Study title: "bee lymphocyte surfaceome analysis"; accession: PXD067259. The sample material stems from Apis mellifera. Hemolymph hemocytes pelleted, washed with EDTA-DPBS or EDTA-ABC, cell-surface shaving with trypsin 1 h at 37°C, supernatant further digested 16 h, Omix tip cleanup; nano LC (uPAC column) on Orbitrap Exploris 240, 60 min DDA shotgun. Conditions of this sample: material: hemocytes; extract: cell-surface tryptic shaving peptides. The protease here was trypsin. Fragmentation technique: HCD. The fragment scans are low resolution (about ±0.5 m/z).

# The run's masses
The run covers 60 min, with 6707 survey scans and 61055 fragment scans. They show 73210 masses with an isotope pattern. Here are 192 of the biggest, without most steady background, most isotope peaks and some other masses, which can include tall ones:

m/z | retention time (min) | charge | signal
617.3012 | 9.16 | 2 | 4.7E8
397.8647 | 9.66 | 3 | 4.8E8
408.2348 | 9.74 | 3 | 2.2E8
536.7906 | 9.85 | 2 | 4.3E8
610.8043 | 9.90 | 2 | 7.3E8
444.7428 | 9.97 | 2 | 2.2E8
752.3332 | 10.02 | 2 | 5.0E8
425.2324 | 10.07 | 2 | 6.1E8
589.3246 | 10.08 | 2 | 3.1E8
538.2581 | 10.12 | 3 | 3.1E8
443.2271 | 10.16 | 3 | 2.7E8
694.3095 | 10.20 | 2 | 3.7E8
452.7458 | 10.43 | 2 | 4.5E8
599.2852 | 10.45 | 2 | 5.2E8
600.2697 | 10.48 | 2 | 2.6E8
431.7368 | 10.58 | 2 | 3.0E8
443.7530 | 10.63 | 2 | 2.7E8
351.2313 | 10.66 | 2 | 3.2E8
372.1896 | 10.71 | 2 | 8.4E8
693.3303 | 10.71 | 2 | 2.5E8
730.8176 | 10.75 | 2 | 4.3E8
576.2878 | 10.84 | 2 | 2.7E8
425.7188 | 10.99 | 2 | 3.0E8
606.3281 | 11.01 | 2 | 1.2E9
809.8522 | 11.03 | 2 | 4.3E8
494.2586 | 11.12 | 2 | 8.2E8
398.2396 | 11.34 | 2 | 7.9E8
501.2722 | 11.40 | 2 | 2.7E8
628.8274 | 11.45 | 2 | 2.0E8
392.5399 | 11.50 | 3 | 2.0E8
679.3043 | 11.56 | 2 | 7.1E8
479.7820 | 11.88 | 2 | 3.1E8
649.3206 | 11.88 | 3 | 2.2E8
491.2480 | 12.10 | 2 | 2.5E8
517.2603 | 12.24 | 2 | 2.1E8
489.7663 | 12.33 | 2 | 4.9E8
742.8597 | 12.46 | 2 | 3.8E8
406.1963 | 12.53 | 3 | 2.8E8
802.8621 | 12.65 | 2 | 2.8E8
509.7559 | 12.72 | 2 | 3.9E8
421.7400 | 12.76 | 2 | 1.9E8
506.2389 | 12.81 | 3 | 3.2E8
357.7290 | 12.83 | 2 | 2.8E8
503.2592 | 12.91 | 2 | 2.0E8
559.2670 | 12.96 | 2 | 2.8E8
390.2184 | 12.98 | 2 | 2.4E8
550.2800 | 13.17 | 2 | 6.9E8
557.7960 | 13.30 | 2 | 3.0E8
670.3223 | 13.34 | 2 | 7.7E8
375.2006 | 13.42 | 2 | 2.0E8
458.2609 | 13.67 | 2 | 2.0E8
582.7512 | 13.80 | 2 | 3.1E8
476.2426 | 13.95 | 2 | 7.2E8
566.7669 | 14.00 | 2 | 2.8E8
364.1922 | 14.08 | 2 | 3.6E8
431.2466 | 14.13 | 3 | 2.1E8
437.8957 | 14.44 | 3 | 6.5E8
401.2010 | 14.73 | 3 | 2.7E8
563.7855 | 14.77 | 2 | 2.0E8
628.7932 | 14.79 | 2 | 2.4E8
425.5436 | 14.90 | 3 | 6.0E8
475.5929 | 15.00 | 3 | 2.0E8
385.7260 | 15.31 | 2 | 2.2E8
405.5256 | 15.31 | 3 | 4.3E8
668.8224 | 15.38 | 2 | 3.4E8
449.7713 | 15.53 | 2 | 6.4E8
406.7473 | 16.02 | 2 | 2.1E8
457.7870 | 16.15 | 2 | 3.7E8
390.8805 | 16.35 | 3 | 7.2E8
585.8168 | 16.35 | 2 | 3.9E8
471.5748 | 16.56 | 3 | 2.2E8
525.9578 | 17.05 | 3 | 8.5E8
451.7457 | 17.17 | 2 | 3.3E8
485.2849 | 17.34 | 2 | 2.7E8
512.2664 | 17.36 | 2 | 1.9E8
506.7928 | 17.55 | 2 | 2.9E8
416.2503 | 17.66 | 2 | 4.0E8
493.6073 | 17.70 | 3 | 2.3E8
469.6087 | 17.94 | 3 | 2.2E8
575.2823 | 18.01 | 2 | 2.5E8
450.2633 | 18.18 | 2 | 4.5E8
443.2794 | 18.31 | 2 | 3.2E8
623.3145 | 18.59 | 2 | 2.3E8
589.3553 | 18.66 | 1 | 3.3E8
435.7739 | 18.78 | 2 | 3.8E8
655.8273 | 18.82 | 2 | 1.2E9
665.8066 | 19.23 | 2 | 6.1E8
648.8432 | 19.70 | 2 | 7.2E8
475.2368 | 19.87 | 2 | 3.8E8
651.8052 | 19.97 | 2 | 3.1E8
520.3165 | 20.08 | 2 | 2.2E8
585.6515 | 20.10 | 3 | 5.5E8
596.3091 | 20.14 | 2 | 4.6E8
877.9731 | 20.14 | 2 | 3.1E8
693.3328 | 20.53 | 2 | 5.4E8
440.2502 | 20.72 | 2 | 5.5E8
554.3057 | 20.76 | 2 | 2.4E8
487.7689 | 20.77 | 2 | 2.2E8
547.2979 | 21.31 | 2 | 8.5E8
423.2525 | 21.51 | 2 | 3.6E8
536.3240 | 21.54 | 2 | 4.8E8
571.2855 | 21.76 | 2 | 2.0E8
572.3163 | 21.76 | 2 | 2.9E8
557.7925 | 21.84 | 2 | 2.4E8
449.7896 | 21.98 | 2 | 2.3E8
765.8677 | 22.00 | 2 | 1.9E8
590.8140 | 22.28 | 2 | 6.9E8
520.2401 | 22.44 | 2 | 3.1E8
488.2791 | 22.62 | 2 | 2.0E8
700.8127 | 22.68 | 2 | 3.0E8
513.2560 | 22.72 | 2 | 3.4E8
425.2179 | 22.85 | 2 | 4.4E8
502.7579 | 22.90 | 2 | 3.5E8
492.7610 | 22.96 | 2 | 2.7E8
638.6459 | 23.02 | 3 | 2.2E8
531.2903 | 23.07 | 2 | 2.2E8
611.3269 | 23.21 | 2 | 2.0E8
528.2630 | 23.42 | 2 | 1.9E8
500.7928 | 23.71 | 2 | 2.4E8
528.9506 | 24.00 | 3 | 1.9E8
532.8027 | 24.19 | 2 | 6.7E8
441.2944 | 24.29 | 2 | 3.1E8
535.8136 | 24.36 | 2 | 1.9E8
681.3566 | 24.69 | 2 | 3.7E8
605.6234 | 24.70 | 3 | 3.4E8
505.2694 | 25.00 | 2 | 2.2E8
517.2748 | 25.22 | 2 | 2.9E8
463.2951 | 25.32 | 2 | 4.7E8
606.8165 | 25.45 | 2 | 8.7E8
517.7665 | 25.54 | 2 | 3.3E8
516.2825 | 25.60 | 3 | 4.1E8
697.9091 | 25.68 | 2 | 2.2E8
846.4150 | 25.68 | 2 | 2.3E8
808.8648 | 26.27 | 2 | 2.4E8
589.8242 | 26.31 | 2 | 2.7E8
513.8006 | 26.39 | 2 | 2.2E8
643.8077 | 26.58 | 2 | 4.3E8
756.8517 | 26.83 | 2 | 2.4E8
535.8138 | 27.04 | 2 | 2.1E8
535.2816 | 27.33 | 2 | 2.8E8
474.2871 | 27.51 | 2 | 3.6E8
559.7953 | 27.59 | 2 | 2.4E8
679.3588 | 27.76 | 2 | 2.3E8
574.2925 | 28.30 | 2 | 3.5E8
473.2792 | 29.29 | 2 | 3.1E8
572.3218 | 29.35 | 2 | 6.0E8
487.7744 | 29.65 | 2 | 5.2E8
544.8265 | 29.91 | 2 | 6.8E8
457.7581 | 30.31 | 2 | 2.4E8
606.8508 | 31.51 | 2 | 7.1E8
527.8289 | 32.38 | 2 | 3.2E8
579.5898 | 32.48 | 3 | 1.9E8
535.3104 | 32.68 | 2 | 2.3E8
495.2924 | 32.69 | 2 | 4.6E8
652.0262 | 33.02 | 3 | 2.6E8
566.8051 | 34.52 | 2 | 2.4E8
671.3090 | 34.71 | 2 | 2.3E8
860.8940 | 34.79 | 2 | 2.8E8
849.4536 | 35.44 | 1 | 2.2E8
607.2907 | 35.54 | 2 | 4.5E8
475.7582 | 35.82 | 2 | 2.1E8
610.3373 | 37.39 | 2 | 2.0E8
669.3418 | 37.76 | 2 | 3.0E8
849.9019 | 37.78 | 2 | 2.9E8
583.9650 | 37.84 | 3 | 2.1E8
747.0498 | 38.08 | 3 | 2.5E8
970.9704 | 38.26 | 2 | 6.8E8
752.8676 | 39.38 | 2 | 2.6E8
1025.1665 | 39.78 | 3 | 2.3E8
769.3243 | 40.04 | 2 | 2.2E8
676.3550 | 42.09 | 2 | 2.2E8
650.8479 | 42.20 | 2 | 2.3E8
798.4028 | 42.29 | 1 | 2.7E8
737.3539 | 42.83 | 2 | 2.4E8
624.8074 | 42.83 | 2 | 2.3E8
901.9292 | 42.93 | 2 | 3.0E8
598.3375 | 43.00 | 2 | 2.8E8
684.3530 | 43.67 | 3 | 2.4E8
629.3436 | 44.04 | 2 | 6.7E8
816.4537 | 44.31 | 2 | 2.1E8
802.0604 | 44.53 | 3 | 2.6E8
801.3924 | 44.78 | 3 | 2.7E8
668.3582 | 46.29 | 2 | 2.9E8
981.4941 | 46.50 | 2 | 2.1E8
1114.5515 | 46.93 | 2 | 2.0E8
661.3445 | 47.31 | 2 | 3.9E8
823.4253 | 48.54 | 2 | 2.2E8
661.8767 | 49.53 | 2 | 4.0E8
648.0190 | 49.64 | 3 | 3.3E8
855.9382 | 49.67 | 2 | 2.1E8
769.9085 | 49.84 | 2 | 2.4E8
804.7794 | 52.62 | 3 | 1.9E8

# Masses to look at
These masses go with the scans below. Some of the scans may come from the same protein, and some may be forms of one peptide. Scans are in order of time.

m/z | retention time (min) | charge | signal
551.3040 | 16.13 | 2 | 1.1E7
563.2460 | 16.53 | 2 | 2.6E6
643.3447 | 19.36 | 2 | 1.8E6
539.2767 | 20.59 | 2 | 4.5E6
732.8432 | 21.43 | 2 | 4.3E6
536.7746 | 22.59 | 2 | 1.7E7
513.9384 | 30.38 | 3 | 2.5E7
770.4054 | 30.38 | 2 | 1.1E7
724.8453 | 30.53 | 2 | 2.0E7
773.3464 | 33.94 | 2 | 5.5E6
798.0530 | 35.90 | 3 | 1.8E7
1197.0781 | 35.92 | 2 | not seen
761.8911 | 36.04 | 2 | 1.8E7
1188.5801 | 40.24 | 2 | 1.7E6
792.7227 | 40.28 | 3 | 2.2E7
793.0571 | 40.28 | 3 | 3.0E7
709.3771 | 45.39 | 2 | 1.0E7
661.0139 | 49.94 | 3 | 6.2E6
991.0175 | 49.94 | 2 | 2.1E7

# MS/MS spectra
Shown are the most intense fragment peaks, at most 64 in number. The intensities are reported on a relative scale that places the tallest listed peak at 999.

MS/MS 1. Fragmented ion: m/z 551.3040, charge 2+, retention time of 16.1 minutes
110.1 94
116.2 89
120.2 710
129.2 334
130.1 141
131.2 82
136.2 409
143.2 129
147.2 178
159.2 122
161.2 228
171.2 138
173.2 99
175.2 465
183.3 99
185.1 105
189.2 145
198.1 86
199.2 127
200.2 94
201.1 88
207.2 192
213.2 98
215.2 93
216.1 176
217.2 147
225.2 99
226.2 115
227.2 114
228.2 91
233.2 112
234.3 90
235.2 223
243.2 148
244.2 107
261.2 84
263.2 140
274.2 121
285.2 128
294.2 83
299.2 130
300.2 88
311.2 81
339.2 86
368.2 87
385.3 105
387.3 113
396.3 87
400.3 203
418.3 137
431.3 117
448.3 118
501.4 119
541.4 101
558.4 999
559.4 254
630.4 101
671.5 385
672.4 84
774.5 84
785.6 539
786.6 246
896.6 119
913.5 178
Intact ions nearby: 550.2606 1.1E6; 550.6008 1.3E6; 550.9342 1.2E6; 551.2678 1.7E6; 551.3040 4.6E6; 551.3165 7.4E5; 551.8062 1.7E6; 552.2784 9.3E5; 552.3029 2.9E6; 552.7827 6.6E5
Best match: TSQNIGNLVR
Match confidence: very high, 99%
Runners-up: none
Peak annotations:
* 161.2 = a2
* 171.2 = b2-18
* 175.2 = y1
* 189.2 = b2
* 274.2 = y2
* 299.2 = b3-18
* 387.3 = y3
* 431.3 = b4
* 501.4 = y4
* 541.4 = y5-17
* 558.4 = y5
* 559.4 = y5+i
* 671.5 = y6
* 672.4 = y6+i
* 785.6 = y7
* 786.6 = y7+i
* 896.6 = y8-17
* 913.5 = y8

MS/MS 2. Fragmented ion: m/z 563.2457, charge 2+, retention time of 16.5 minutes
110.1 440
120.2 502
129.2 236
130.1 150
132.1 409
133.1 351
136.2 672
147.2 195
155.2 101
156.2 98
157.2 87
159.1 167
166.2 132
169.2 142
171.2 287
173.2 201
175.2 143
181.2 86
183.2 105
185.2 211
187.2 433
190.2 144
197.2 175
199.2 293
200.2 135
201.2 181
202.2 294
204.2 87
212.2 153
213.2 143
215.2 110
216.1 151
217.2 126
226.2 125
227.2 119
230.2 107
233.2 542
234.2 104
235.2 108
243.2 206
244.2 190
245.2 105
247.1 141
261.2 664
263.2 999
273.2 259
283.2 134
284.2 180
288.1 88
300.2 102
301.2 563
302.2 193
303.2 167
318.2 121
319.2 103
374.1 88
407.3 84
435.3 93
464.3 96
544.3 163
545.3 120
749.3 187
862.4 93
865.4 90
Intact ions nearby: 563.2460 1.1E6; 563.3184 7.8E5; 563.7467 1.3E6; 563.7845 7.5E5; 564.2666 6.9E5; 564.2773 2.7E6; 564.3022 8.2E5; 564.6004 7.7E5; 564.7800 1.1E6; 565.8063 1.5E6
Best match: NEYHYTGEL
Match confidence: very high, 99%
Runners-up: none
Peak annotations:
* 110.1 = Imm-H
* 132.1 = y1
* 136.2 = Imm-Y
* 216.1 = a2
* 226.2 = b2-18
* 243.2 = y2-18
* 261.2 = y2
* 300.2 = y3-18
* 318.2 = y3
* 407.3 = b3
* 544.3 = b4
* 865.4 = b7

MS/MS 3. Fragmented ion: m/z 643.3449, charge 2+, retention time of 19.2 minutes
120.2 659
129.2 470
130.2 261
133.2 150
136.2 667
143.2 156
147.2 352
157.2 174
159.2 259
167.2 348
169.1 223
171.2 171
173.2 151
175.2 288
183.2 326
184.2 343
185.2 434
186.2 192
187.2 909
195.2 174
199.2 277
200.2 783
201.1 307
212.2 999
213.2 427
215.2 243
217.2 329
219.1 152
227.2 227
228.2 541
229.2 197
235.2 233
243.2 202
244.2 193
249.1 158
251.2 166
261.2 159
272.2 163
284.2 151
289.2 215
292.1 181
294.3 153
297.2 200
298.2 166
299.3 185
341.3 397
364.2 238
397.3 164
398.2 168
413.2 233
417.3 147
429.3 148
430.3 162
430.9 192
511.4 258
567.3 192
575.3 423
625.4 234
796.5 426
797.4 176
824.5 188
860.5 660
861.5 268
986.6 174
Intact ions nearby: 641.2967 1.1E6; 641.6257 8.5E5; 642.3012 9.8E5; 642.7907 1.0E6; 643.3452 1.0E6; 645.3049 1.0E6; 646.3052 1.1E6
Best match: TIPNPSTPALM[+15.9949]K
Match confidence: moderate, 75%
Runners-up: none
Peak annotations:
* 129.2 = y1-18
* 147.2 = y1
* 187.2 = a2
* 215.2 = b2
* 284.2 = a3
* 294.3 = y2 or b3-18
* 398.2 = a4
* 430.9 = y8(2+)
* 575.3 = y5
* 860.5 = y8

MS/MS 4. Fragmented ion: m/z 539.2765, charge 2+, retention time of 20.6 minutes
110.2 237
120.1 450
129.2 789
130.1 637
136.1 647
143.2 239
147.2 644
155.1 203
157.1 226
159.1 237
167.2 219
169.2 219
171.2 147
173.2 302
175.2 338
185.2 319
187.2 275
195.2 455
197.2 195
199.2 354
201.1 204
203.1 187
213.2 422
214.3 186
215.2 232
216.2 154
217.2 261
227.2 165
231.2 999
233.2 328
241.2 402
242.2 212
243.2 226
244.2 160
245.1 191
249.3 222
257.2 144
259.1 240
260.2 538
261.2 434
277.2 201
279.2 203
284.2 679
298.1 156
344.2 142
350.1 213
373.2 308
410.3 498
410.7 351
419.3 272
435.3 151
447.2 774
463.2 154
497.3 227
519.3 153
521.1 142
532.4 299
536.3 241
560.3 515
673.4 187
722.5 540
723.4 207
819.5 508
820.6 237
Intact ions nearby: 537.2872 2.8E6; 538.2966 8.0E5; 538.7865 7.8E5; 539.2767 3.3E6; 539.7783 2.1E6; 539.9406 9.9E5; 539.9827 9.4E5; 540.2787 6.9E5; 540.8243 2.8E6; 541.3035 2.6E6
Best match: EEPGEYILK
Match confidence: very high, 99%
Runners-up: none
Peak annotations:
* 129.2 = y1-18
* 136.1 = Imm-Y
* 147.2 = y1
* 231.2 = a2
* 241.2 = b2-18
* 243.2 = y2-17
* 259.1 = b2
* 260.2 = y2
* 373.2 = y3
* 410.3 = y7(2+)
* 519.3 = y4-17
* 536.3 = y4
* 722.5 = y6
* 723.4 = y6+i
* 819.5 = y7
* 820.6 = y7+i

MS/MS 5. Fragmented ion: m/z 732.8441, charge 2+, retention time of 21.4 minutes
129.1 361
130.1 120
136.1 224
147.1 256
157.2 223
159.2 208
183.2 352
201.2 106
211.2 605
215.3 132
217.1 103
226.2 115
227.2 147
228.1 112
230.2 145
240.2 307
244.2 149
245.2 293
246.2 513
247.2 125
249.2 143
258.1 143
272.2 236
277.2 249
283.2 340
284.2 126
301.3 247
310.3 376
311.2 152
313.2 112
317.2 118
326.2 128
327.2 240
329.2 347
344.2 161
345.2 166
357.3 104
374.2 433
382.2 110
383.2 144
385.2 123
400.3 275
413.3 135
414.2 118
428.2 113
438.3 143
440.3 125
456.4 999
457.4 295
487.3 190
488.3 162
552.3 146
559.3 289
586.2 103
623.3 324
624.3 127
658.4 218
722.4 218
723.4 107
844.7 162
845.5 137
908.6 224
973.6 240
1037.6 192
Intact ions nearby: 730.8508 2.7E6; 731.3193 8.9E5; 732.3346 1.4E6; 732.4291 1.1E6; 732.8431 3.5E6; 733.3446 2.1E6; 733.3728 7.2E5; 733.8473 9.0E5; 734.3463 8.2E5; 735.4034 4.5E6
Best match: VGDGVEWVANM[+15.9949]GSK
Match confidence: very high, 99%
Runners-up: none
Peak annotations:
* 129.1 = a2
* 147.1 = y1
* 157.2 = b2
* 159.2 = Imm-W
* 244.2 = a3
* 272.2 = b3
* 301.3 = a4
* 329.2 = b4
* 400.3 = a5
* 428.2 = b5
* 438.3 = y4
* 552.3 = y5
* 623.3 = y6
* 624.3 = y6+i
* 722.4 = y7
* 723.4 = y7+i
* 908.6 = y8
* 1037.6 = y9

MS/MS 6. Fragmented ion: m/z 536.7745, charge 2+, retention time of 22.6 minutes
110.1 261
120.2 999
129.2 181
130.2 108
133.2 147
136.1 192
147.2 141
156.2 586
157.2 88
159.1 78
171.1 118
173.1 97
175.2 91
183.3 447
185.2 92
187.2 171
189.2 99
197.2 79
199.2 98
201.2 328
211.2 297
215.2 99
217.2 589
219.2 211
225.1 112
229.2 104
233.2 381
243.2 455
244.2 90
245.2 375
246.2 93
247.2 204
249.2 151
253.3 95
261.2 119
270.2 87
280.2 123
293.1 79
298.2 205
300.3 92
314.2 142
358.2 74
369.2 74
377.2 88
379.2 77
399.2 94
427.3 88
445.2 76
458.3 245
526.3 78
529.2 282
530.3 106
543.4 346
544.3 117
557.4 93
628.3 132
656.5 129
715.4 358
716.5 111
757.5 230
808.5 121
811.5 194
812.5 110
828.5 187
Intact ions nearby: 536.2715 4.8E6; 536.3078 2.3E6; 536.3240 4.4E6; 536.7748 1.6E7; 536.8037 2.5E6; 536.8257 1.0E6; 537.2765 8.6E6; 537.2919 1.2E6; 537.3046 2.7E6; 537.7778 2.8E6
Best match: FPLSVAGSASH
Match confidence: very high, 99%
Runners-up: none
Peak annotations:
* 110.1 = Imm-H
* 156.2 = y1
* 217.2 = a2
* 225.1 = y2-18
* 243.2 = y2
* 245.2 = b2
* 314.2 = y3
* 427.3 = b4-18
* 445.2 = b4
* 458.3 = y5
* 526.3 = b5-18
* 529.2 = y6
* 530.3 = y6+i
* 628.3 = y7
* 715.4 = y8
* 716.5 = y8+i
* 828.5 = y9

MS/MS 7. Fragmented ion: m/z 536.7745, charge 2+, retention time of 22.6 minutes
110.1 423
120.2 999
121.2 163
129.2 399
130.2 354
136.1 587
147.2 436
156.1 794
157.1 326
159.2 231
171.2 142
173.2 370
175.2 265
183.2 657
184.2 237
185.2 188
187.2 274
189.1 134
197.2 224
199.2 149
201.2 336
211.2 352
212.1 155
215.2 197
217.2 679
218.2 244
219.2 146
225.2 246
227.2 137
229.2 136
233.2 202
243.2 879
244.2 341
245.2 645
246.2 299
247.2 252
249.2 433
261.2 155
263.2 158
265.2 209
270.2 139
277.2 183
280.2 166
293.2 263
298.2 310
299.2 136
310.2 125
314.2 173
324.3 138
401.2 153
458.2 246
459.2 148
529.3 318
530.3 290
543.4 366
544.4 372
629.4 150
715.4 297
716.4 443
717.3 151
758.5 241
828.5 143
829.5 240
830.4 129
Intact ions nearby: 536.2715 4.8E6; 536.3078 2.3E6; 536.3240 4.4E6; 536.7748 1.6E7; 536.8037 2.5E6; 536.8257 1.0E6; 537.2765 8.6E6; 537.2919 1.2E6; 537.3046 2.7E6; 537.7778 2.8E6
Same precursor as scan 6 and at about the same time. Recurring here: that scan's b2, y1, y2, y3, y5, y6, y8 and y9.
Best match: FPLSVAGSASH
Match confidence: very high, 99%
Runners-up: none
Peak annotations:
* 110.1 = Imm-H
* 156.1 = y1
* 217.2 = a2
* 225.2 = y2-18
* 227.2 = b2-18
* 243.2 = y2
* 245.2 = b2
* 265.2 = y6(2+)
* 314.2 = y3
* 401.2 = y4
* 458.2 = y5
* 529.3 = y6
* 544.4 = b5
* 715.4 = y8
* 828.5 = y9

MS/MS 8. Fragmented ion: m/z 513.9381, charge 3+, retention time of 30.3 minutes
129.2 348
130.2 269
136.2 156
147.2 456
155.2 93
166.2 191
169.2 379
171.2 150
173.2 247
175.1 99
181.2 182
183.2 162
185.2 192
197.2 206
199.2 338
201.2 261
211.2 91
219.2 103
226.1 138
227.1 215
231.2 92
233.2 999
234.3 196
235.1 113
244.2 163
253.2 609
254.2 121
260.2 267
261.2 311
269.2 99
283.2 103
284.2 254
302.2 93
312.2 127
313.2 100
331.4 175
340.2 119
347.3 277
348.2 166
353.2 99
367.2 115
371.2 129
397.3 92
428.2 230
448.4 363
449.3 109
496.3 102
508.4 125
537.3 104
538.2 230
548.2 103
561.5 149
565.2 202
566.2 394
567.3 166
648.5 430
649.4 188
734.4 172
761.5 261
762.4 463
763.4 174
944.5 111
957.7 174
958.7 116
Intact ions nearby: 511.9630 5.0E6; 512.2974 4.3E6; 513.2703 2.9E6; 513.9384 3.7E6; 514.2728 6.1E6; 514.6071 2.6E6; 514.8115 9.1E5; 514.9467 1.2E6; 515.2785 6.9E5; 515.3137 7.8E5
Best match: QDSDHPVLSLTSLK
Match confidence: very high, 99%
Runners-up: none
Peak annotations:
* 129.2 = y1-18
* 147.2 = y1
* 226.1 = b2-18
* 227.1 = b2-17
* 244.2 = b2
* 260.2 = y2
* 347.3 = y3
* 428.2 = b4-18
* 448.4 = y4
* 449.3 = y4+i
* 548.2 = y10(2+)
* 561.5 = y5
* 565.2 = b5-18
* 566.2 = b5-17
* 567.3 = b5-17+i
* 648.5 = y6
* 649.4 = y6+i
* 761.5 = y7
* 957.7 = y9
* 958.7 = y9+i

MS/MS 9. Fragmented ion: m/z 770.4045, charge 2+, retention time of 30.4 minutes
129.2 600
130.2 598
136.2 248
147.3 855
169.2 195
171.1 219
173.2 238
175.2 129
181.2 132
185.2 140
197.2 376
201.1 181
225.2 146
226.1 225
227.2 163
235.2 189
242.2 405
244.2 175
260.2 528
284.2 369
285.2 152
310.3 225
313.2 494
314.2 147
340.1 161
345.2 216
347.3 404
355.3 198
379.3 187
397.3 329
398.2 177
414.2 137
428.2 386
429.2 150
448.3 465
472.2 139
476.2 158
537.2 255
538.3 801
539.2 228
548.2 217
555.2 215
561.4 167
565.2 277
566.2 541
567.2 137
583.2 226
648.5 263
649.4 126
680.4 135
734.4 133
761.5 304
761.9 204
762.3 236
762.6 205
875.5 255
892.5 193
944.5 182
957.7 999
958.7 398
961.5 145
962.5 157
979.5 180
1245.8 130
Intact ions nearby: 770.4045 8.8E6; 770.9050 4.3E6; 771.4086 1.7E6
The same neutral mass as scan 8, at another charge and at about the same time. Shared peaks include scan 8's b2, y1, y2, y3, y4, y5, y6 and y9.
Best match: QDSDHPVLSLTSLK
Match confidence: very high, 99%
Runners-up: none
Peak annotations:
* 129.2 = y1-18
* 147.3 = y1
* 226.1 = b2-18
* 242.2 = y2-18
* 244.2 = b2
* 260.2 = y2
* 313.2 = b3-18
* 347.3 = y3
* 428.2 = b4-18
* 448.3 = y4
* 555.2 = a5
* 561.4 = y5
* 565.2 = b5-18
* 566.2 = b5-17
* 567.2 = b5-17+i
* 583.2 = b5
* 648.5 = y6
* 649.4 = y6+i
* 680.4 = b6
* 875.5 = b8-17
* 892.5 = b8
* 957.7 = y9
* 958.7 = y9+i
* 961.5 = b9-18
* 962.5 = b9-17
* 979.5 = b9

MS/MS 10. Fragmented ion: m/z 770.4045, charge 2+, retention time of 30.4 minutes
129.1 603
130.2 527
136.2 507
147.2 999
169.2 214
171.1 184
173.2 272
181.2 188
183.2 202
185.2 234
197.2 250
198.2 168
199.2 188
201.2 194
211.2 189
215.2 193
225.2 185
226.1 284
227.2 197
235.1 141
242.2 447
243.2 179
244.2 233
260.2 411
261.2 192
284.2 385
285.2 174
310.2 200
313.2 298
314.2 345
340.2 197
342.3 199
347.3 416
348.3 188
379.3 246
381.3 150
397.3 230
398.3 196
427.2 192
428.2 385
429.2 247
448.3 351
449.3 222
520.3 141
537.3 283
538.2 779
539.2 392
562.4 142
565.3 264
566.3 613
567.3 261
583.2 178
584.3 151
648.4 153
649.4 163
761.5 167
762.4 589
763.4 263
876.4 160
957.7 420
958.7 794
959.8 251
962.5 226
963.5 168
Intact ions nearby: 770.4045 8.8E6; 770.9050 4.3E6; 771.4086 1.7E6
The same precursor as scan 9 and at about the same time. The peaks in common include scan 9's b2, b5, y1, y2, y3, y4, y6 and y9.
Best match: QDSDHPVLSLTSLK
Match confidence: very high, 99%
Runners-up: none
Peak annotations:
* 129.1 = y1-18
* 147.2 = y1
* 226.1 = b2-18
* 242.2 = y2-18
* 244.2 = b2
* 260.2 = y2
* 313.2 = b3-18
* 314.2 = b3-17
* 347.3 = y3
* 428.2 = b4-18
* 448.3 = y4
* 565.3 = b5-18
* 566.3 = b5-17
* 567.3 = b5-17+i
* 583.2 = b5
* 648.4 = y6
* 957.7 = y9
* 962.5 = b9-17
* 963.5 = b9-17+i

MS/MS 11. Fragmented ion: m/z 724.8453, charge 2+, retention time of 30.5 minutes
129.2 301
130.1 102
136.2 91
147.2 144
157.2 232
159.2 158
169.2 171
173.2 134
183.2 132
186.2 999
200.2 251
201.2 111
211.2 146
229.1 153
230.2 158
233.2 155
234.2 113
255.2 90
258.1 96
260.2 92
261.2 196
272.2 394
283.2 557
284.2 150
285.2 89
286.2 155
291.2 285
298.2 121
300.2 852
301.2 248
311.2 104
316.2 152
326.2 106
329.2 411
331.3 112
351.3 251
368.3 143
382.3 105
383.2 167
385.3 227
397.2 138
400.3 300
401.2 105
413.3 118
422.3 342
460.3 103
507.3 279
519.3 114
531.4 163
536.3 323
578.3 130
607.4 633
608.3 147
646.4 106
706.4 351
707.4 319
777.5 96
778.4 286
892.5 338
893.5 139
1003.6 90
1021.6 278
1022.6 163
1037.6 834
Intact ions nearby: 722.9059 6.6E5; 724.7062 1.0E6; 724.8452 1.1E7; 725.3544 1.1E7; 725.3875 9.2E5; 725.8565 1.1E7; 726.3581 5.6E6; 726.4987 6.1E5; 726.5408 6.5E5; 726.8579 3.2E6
Compared with scan 5, the neutral mass is about 16.00 Da lighter. Recurring here: scan 5's b2, b3, b4 and y1. Shifted by that mass: that scan's y4 to 422.3, y5 to 536.3, y6 to 607.4, y7 to 706.4, y8 to 892.5.
Best match: VGDGVEWVANMGSK
Match confidence: very high, 99%
Runners-up: none
Peak annotations:
* 129.2 = a2
* 147.2 = y1
* 157.2 = b2
* 159.2 = Imm-W
* 234.2 = y2
* 272.2 = b3
* 291.2 = y3
* 311.2 = b4-18
* 329.2 = b4
* 400.3 = a5
* 422.3 = y4
* 519.3 = y5-17
* 536.3 = y5
* 607.4 = y6
* 608.3 = y6+i
* 706.4 = y7
* 892.5 = y8
* 893.5 = y8+i
* 1003.6 = y9-18
* 1021.6 = y9
* 1022.6 = y9+i

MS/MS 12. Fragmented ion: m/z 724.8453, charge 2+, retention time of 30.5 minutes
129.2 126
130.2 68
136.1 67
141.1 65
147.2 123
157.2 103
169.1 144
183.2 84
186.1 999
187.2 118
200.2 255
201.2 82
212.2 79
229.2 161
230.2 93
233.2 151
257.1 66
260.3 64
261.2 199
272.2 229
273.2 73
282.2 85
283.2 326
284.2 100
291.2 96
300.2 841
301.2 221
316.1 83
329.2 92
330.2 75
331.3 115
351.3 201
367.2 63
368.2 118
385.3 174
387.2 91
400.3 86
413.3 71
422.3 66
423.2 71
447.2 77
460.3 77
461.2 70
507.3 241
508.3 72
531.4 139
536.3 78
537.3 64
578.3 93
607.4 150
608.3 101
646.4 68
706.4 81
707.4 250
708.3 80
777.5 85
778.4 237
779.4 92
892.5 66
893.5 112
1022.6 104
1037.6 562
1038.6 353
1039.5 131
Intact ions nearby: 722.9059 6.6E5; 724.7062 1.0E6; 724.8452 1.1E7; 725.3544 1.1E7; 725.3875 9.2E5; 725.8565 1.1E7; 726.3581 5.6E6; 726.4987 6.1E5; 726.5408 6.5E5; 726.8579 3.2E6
The same precursor as scan 11 and at about the same time. Shared peaks include that scan's b4, y1, y3, y4, y5, y6, y7 and y8.
Best match: VGDGVEWVANMGSK
Match confidence: high, 90%
Runners-up: none
Peak annotations:
* 129.2 = a2 or y1-18
* 147.2 = y1
* 157.2 = b2
* 272.2 = b3
* 291.2 = y3
* 329.2 = b4
* 400.3 = a5
* 422.3 = y4
* 536.3 = y5
* 607.4 = y6
* 706.4 = y7
* 892.5 = y8

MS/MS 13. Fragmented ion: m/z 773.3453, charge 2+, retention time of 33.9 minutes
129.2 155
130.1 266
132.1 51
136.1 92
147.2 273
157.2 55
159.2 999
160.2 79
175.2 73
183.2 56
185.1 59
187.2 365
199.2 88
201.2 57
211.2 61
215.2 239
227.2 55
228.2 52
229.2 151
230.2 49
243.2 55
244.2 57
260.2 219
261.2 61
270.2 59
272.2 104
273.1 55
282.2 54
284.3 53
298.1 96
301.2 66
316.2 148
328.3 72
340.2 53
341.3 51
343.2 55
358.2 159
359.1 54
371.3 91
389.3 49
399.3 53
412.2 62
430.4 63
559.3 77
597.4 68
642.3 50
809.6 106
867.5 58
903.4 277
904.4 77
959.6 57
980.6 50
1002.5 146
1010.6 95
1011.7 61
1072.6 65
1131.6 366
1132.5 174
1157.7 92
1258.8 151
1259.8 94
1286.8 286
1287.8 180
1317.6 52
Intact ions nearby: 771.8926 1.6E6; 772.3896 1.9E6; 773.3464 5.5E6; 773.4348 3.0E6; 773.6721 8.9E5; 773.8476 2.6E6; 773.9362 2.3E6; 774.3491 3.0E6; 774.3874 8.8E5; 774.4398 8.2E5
Best match: HYEETNEVEWIP
Match confidence: high, 90%
Runners-up: none
Peak annotations:
* 136.1 = Imm-Y
* 159.2 = Imm-W
* 211.2 = y2-18
* 229.2 = y2
* 301.2 = b2
* 412.2 = b3-18
* 430.4 = b3
* 559.3 = b4
* 642.3 = b5-18
* 903.4 = b7
* 904.4 = b7+i
* 1002.5 = b8
* 1131.6 = b9
* 1132.5 = b9+i
* 1317.6 = b10

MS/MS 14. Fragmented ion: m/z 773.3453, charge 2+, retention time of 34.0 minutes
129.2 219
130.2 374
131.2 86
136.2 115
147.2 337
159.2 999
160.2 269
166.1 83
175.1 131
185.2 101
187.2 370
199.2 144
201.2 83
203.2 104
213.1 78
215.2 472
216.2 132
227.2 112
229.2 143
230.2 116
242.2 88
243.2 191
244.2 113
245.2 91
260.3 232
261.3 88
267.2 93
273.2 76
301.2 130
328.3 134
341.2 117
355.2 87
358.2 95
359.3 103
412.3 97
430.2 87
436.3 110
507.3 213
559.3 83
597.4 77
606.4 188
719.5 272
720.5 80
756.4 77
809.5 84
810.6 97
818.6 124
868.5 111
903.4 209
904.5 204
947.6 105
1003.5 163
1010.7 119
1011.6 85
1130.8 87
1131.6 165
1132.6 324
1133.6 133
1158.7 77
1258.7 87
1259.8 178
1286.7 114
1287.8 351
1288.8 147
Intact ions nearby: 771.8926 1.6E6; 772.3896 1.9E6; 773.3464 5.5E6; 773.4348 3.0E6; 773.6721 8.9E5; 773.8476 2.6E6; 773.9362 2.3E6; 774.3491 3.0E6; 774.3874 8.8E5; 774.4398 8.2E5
Same precursor as scan 13 and at about the same time. Recurring here: scan 13's b2, b3, b4, b7, b9 and y2.
Best match: HYEETNEVEWIP
Match confidence: moderate, 75%
Runners-up: none
Peak annotations:
* 136.2 = Imm-Y
* 159.2 = Imm-W
* 229.2 = y2
* 273.2 = a2
* 301.2 = b2
* 412.3 = b3-18
* 430.2 = b3
* 559.3 = b4
* 756.4 = b6-18
* 868.5 = y7-18
* 903.4 = b7
* 1131.6 = b9

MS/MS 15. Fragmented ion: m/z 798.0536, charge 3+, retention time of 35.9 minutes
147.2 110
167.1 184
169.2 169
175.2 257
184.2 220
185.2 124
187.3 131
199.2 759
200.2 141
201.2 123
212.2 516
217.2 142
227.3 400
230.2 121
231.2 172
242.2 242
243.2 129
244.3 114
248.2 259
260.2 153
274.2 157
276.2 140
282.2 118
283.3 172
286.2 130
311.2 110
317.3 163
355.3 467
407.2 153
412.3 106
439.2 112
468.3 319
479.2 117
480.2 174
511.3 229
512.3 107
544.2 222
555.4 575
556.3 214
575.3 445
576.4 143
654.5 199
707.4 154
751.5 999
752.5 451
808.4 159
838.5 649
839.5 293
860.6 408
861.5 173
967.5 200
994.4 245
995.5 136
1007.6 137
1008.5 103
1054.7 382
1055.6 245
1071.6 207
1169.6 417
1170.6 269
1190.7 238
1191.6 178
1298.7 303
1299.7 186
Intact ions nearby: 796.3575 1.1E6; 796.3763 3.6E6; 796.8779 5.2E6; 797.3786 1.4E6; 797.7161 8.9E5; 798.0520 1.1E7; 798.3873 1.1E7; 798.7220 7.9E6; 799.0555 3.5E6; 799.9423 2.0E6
Best match: NEYHYTGELTIPNPSTPALM[+15.9949]K
Match confidence: very high, 98%
Runners-up: none
Peak annotations:
* 147.2 = y1
* 276.2 = y2-18
* 407.2 = y3 or b3
* 544.2 = b4
* 575.3 = y5
* 576.4 = y5+i
* 707.4 = b5
* 808.4 = b6
* 860.6 = y8
* 861.5 = y8+i
* 994.4 = b8
* 995.5 = b8+i
* 1071.6 = y10

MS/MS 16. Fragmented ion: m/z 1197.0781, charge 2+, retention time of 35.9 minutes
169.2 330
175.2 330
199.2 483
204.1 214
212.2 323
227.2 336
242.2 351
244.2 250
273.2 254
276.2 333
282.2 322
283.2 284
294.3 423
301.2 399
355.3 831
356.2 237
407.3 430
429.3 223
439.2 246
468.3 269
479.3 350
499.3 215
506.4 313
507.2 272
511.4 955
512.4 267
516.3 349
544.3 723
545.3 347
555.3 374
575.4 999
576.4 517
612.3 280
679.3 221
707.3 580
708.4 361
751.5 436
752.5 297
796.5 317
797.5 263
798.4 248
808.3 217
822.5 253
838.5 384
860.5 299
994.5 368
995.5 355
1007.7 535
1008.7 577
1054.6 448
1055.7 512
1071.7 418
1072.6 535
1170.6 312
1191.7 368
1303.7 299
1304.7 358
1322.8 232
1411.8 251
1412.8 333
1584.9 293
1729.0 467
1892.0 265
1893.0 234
Best match: NEYHYTGELTIPNPSTPALM[+15.9949]K as its M+1 isotope
Match confidence: very high, 99%
Runners-up: none
Peak annotations:
* 227.2 = b2-17
* 244.2 = b2
* 276.2 = y2-18
* 294.3 = y2
* 407.3 = y3 or b3
* 516.3 = a4
* 544.3 = b4
* 545.3 = b4+i
* 575.4 = y5
* 679.3 = a5
* 707.3 = b5
* 808.3 = b6
* 860.5 = y8
* 994.5 = b8
* 1071.7 = y10
* 1303.7 = b11-18
* 1304.7 = b11-17
* 1584.9 = y15

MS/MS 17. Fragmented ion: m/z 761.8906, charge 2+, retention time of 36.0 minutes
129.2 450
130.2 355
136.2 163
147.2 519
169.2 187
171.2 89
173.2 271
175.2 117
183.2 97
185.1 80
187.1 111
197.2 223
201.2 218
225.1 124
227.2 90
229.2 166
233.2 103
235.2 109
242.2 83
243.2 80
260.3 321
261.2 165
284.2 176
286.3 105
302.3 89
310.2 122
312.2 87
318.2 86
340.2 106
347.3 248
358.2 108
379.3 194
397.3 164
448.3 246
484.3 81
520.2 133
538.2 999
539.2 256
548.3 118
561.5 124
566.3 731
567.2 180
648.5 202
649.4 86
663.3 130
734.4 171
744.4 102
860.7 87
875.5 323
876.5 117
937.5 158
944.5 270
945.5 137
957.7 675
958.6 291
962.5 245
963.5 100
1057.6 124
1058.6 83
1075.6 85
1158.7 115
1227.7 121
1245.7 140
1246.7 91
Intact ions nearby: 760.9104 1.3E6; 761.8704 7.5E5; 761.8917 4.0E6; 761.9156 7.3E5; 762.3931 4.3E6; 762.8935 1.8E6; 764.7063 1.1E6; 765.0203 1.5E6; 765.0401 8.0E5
Against scan 8, the neutral mass is about 17.03 Da lighter. Recurring here: scan 8's y1, y2, y3, y4, y5, y6 and y9. Moved by the same mass: scan 8's b2 to 227.2.
Best match: [-17.0265]-QDSDHPVLSLTSLK
Match confidence: very high, 99%
Runners-up: none
Peak annotations:
* 129.2 = y1-18
* 147.2 = y1
* 227.2 = b2
* 242.2 = y2-18
* 260.3 = y2
* 286.3 = a3
* 347.3 = y3
* 448.3 = y4
* 538.2 = a5 or b10(2+)
* 548.3 = b5-18
* 561.5 = y5
* 566.3 = b5
* 567.2 = b5+i
* 648.5 = y6
* 649.4 = y6+i
* 663.3 = b6
* 734.4 = a7
* 744.4 = b7-18 or y7-17
* 860.7 = y8
* 875.5 = b8
* 876.5 = b8+i
* 944.5 = b9-18
* 957.7 = y9
* 958.6 = y9+i
* 962.5 = b9
* 963.5 = b9+i
* 1057.6 = b10-18
* 1075.6 = b10
* 1158.7 = b11-18
* 1245.7 = b12-18

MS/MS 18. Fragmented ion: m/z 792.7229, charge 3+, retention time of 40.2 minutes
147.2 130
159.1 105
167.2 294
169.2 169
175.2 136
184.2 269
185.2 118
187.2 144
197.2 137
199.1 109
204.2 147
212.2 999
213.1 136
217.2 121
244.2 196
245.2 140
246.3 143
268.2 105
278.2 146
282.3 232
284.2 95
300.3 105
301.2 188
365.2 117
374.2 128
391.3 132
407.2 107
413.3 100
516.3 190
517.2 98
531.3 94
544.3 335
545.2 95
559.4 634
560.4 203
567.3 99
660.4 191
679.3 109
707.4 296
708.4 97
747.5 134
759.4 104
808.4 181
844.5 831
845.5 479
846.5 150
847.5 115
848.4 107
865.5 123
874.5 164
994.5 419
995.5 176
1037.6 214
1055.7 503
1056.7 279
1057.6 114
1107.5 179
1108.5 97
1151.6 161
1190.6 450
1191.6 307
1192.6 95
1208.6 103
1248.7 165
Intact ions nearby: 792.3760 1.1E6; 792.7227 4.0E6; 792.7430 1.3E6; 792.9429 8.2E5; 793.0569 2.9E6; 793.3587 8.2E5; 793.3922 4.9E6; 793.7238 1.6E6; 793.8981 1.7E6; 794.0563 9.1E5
Against scan 15, this peptide measures about 15.99 Da lighter. Recurring here: scan 15's b4, b5, b6, b8 and y1. Moved by the same mass: that scan's y5 to 559.4, y8 to 844.5, y10 to 1055.7.
Best match: NEYHYTGELTIPNPSTPALMK
Match confidence: very high, 99%
Runners-up: none
Peak annotations:
* 147.2 = y1
* 244.2 = b2
* 278.2 = y2
* 391.3 = y3
* 407.2 = b3
* 516.3 = a4
* 544.3 = b4
* 545.2 = b4+i
* 559.4 = y5
* 560.4 = y5+i
* 660.4 = y6
* 679.3 = a5
* 707.4 = b5
* 708.4 = b5+i
* 747.5 = y7
* 808.4 = b6
* 844.5 = y8
* 845.5 = y8+i
* 865.5 = b7
* 994.5 = b8
* 995.5 = b8+i
* 1037.6 = y10-18
* 1055.7 = y10
* 1056.7 = y10+i
* 1107.5 = b9
* 1108.5 = b9+i
* 1151.6 = y11-17
* 1190.6 = b10-18
* 1191.6 = b10-18+i
* 1208.6 = b10

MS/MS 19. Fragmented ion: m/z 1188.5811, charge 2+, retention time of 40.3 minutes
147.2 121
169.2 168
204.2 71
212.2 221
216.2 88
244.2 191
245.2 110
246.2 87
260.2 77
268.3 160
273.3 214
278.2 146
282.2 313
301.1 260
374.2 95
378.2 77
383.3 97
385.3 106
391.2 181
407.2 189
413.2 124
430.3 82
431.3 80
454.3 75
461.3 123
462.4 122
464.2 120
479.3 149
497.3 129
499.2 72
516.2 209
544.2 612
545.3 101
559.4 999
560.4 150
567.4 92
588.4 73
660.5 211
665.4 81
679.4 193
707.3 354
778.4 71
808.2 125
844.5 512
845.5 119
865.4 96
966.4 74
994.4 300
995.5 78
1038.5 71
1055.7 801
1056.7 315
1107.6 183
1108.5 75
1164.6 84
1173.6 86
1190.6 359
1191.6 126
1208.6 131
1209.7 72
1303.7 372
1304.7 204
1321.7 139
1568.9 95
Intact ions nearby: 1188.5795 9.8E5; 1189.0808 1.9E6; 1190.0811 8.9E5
The same neutral mass as scan 18, at another charge and at about the same time. The peaks in common include scan 18's b10, y1, y2, y3, y5, y6, y8 and y10.
Best match: NEYHYTGELTIPNPSTPALMK
Match confidence: very high, 99%
Runners-up: none
Peak annotations:
* 147.2 = y1
* 216.2 = a2
* 244.2 = b2
* 260.2 = y2-18
* 278.2 = y2
* 374.2 = y3-17
* 391.2 = y3
* 407.2 = b3
* 462.4 = y4
* 544.2 = b4
* 545.3 = b4+i
* 559.4 = y5
* 560.4 = y5+i
* 660.5 = y6
* 679.4 = a5
* 707.3 = b5
* 808.2 = b6
* 844.5 = y8
* 845.5 = y8+i
* 865.4 = b7
* 966.4 = a8
* 994.4 = b8
* 995.5 = b8+i
* 1038.5 = y10-17
* 1055.7 = y10
* 1056.7 = y10+i
* 1107.6 = b9
* 1108.5 = b9+i
* 1190.6 = b10-18
* 1208.6 = b10
* 1209.7 = b10+i
* 1303.7 = b11-18
* 1304.7 = b11-18+i
* 1321.7 = b11
* 1568.9 = y15

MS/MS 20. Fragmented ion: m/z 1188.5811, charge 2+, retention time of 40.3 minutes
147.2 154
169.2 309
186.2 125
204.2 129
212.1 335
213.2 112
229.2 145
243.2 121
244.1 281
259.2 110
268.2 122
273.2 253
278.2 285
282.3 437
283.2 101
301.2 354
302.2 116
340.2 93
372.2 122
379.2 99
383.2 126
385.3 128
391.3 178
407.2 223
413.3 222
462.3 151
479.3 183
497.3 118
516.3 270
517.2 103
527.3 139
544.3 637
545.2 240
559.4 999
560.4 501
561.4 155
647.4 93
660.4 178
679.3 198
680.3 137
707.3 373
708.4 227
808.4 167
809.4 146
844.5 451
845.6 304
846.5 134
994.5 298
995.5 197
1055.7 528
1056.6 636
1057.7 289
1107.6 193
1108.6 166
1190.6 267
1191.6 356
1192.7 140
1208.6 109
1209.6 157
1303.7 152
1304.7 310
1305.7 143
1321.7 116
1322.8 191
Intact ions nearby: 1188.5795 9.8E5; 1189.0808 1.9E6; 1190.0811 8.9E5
The same precursor as scan 19 and at about the same time. Recurring here: scan 19's y1, y2, y3, y4, y5, y6, y8 and y10.
Best match: NEYHYTGELTIPNPSTPALMK
Match confidence: very high, 99%
Runners-up: none
Peak annotations:
* 147.2 = y1
* 244.1 = b2
* 278.2 = y2
* 379.2 = a3
* 391.3 = y3
* 407.2 = b3
* 462.3 = y4
* 516.3 = a4
* 527.3 = b4-17
* 544.3 = b4
* 545.2 = b4+i
* 559.4 = y5
* 660.4 = y6
* 679.3 = a5
* 707.3 = b5
* 808.4 = b6
* 844.5 = y8
* 845.6 = y8+i
* 994.5 = b8
* 995.5 = b8+i
* 1055.7 = y10
* 1107.6 = b9
* 1108.6 = b9+i
* 1190.6 = b10-18
* 1191.6 = b10-17
* 1192.7 = b10-17+i
* 1208.6 = b10
* 1303.7 = b11-18
* 1304.7 = b11-17
* 1305.7 = b11-17+i
* 1321.7 = b11

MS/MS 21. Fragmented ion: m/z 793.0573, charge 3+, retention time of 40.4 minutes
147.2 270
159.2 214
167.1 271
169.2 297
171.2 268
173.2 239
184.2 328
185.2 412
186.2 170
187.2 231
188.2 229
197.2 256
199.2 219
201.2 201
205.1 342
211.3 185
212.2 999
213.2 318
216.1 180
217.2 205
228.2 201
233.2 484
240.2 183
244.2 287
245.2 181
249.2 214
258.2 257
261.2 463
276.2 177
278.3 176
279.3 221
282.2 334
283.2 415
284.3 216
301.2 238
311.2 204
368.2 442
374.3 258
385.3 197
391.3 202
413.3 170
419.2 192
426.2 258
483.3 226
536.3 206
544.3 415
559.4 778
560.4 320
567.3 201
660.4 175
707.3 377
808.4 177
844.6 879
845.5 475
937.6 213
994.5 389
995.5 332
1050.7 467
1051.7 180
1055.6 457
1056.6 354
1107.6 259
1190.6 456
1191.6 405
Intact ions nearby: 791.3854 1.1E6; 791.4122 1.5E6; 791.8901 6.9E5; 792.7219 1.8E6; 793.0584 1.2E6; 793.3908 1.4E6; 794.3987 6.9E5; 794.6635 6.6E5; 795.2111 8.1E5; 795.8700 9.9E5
Best match: NEYHYTGELTIPNPSTPALMK as its M+1 isotope
Match confidence: very high, 99%
Runners-up: none
Peak annotations:
* 147.2 = y1
* 216.1 = a2
* 244.2 = b2
* 261.2 = y2-17
* 278.3 = y2
* 374.3 = y3-17 or y7(2+)
* 391.3 = y3
* 544.3 = b4
* 559.4 = y5
* 560.4 = y5+i
* 660.4 = y6
* 707.3 = b5
* 808.4 = b6
* 844.6 = y8
* 845.5 = y8+i
* 994.5 = b8
* 1055.6 = y10
* 1056.6 = y10+i
* 1107.6 = b9

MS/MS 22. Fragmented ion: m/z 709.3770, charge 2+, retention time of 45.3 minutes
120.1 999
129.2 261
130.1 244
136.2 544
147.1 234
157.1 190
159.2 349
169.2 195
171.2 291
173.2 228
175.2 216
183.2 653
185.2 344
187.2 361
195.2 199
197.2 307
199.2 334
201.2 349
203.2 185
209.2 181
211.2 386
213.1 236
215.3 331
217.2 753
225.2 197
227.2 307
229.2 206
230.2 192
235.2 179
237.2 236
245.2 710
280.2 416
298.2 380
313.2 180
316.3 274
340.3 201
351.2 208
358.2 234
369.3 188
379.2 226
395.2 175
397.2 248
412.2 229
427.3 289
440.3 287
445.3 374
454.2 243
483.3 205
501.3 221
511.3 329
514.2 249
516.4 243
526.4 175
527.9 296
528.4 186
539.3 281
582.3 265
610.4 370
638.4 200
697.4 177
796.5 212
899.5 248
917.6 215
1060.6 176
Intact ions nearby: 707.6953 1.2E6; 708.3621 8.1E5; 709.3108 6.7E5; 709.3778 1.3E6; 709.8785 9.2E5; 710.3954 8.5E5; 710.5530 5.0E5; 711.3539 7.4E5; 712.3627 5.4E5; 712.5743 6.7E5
Compared with scan 6, this peptide measures about 345.20 Da heavier. The peaks in common include that scan's b2 and b4. Moved by the same mass: that scan's y1 to 501.3 (y4 here), y8 to 1060.6 (y11 here).
Best match: FPLSVAGSASHVVF
Match confidence: low, 60%
Runners-up: none
Peak annotations:
* 217.2 = a2
* 227.2 = b2-18
* 245.2 = b2
* 340.3 = b3-18
* 358.2 = b3
* 427.3 = b4-18
* 445.3 = b4
* 483.3 = y4-18
* 501.3 = y4
* 516.4 = a5
* 526.4 = b5-18
* 899.5 = b10-18
* 917.6 = b10
* 1060.6 = y11

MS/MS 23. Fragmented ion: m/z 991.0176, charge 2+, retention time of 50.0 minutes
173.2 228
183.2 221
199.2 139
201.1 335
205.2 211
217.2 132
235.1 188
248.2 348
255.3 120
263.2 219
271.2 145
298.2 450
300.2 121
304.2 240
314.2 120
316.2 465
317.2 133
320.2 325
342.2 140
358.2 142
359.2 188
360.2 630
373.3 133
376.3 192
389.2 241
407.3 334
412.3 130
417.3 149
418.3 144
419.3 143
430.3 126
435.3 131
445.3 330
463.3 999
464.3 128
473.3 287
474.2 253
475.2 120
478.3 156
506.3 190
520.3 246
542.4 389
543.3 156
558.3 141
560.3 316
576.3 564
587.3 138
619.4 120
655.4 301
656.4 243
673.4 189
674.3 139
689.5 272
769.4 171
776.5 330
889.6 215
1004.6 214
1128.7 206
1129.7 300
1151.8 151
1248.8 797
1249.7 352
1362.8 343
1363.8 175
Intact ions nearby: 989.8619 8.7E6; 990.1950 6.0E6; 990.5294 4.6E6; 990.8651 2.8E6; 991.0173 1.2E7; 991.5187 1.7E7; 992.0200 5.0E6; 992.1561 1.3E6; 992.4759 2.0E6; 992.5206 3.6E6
Best match: LSDFGVNPFDLSIISQTK
Match confidence: very high, 99%
Runners-up: none
Peak annotations:
* 173.2 = a2
* 183.2 = b2-18
* 201.1 = b2
* 248.2 = y2
* 298.2 = b3-18
* 316.2 = b3
* 358.2 = y3-18
* 376.3 = y3
* 435.3 = a4
* 445.3 = b4-18
* 463.3 = y4 or b4
* 520.3 = b5
* 576.3 = y5
* 619.4 = b6
* 689.5 = y6
* 776.5 = y7
* 889.6 = y8
* 1004.6 = y9
* 1151.8 = y10
* 1248.8 = y11
* 1249.7 = y11+i
* 1362.8 = y12
* 1363.8 = y12+i

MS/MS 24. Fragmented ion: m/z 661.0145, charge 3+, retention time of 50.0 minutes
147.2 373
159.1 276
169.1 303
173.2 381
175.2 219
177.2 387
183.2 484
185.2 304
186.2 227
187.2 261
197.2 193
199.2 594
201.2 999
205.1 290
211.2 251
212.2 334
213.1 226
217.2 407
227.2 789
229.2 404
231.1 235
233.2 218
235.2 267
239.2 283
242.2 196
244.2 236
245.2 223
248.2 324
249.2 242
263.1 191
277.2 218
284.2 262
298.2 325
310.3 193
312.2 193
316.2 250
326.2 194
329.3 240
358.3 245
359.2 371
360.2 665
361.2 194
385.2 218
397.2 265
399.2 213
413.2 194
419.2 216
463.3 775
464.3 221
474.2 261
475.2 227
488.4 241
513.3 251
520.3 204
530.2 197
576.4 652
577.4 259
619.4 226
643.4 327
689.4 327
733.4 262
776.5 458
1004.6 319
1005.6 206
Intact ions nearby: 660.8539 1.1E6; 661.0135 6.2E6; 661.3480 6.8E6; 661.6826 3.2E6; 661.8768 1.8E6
Same neutral mass as scan 23, in a different charge state and at about the same time. Recurring here: that scan's b3, b5, b6, y2, y5, y6, y7 and y9.
Best match: LSDFGVNPFDLSIISQTK
Match confidence: very high, 99%
Runners-up: none
Peak annotations:
* 147.2 = y1
* 173.2 = a2
* 183.2 = b2-18
* 201.2 = b2
* 248.2 = y2
* 298.2 = b3-18
* 316.2 = b3
* 358.3 = y3-18
* 463.3 = y4 or b4
* 520.3 = b5
* 576.4 = y5
* 577.4 = y5+i
* 619.4 = b6
* 689.4 = y6
* 733.4 = b7
* 776.5 = y7
* 1004.6 = y9
* 1005.6 = y9+i

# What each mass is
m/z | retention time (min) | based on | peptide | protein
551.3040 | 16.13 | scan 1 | TSQNIGNLVR | Apolipoprotein D (A0A7M7R3H9)
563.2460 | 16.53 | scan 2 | NEYHYTGEL | Apolipoprotein D (A0A7M7R3H9)
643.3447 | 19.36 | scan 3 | TIPNPSTPALM[+15.9949]K (uncertain) | Apolipoprotein D (A0A7M7R3H9), if the peptide is right
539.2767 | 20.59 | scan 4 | EEPGEYILK | Apolipoprotein D (A0A7M7R3H9)
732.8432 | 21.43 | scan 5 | VGDGVEWVANM[+15.9949]GSK | Apolipoprotein D (A0A7M7R3H9)
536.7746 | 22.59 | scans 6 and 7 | FPLSVAGSASH | Apolipoprotein D (A0A7M7R3H9)
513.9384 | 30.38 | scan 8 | QDSDHPVLSLTSLK | Apolipoprotein D (A0A7M7R3H9)
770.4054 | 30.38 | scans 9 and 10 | QDSDHPVLSLTSLK | Apolipoprotein D (A0A7M7R3H9)
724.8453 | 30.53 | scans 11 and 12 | VGDGVEWVANMGSK | Apolipoprotein D (A0A7M7R3H9)
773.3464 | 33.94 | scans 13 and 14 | HYEETNEVEWIP | Apolipoprotein D (A0A7M7R3H9)
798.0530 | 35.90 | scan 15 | NEYHYTGELTIPNPSTPALM[+15.9949]K | Apolipoprotein D (A0A7M7R3H9)
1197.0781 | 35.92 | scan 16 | NEYHYTGELTIPNPSTPALM[+15.9949]K as its M+1 isotope | Apolipoprotein D (A0A7M7R3H9)
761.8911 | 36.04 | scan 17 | [-17.0265]-QDSDHPVLSLTSLK | Apolipoprotein D (A0A7M7R3H9)
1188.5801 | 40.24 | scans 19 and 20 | NEYHYTGELTIPNPSTPALMK | Apolipoprotein D (A0A7M7R3H9)
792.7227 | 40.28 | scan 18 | NEYHYTGELTIPNPSTPALMK | Apolipoprotein D (A0A7M7R3H9)
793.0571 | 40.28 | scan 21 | NEYHYTGELTIPNPSTPALMK as its M+1 isotope | Apolipoprotein D (A0A7M7R3H9)
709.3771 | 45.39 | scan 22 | FPLSVAGSASHVVF (uncertain) | Apolipoprotein D (A0A7M7R3H9), if the peptide is right
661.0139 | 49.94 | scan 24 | LSDFGVNPFDLSIISQTK | Apolipoprotein D (A0A7M7R3H9)
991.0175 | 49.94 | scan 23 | LSDFGVNPFDLSIISQTK | Apolipoprotein D (A0A7M7R3H9)

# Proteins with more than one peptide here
- Scans 1, 2, 4, 5, 6, 7, 8, 9, 10, 11, 12, 13, 15, 16, 17, 18, 19, 20, 21, 23 and 24: 9 peptides of Apolipoprotein D (LOC409278, A0A7M7R3H9). These scans cover residues 65-108, 111-121, 169-186, 204-213, 219-232 and 259-270 of its 270 residues. Scans 3, 14 and 22 may belong here too.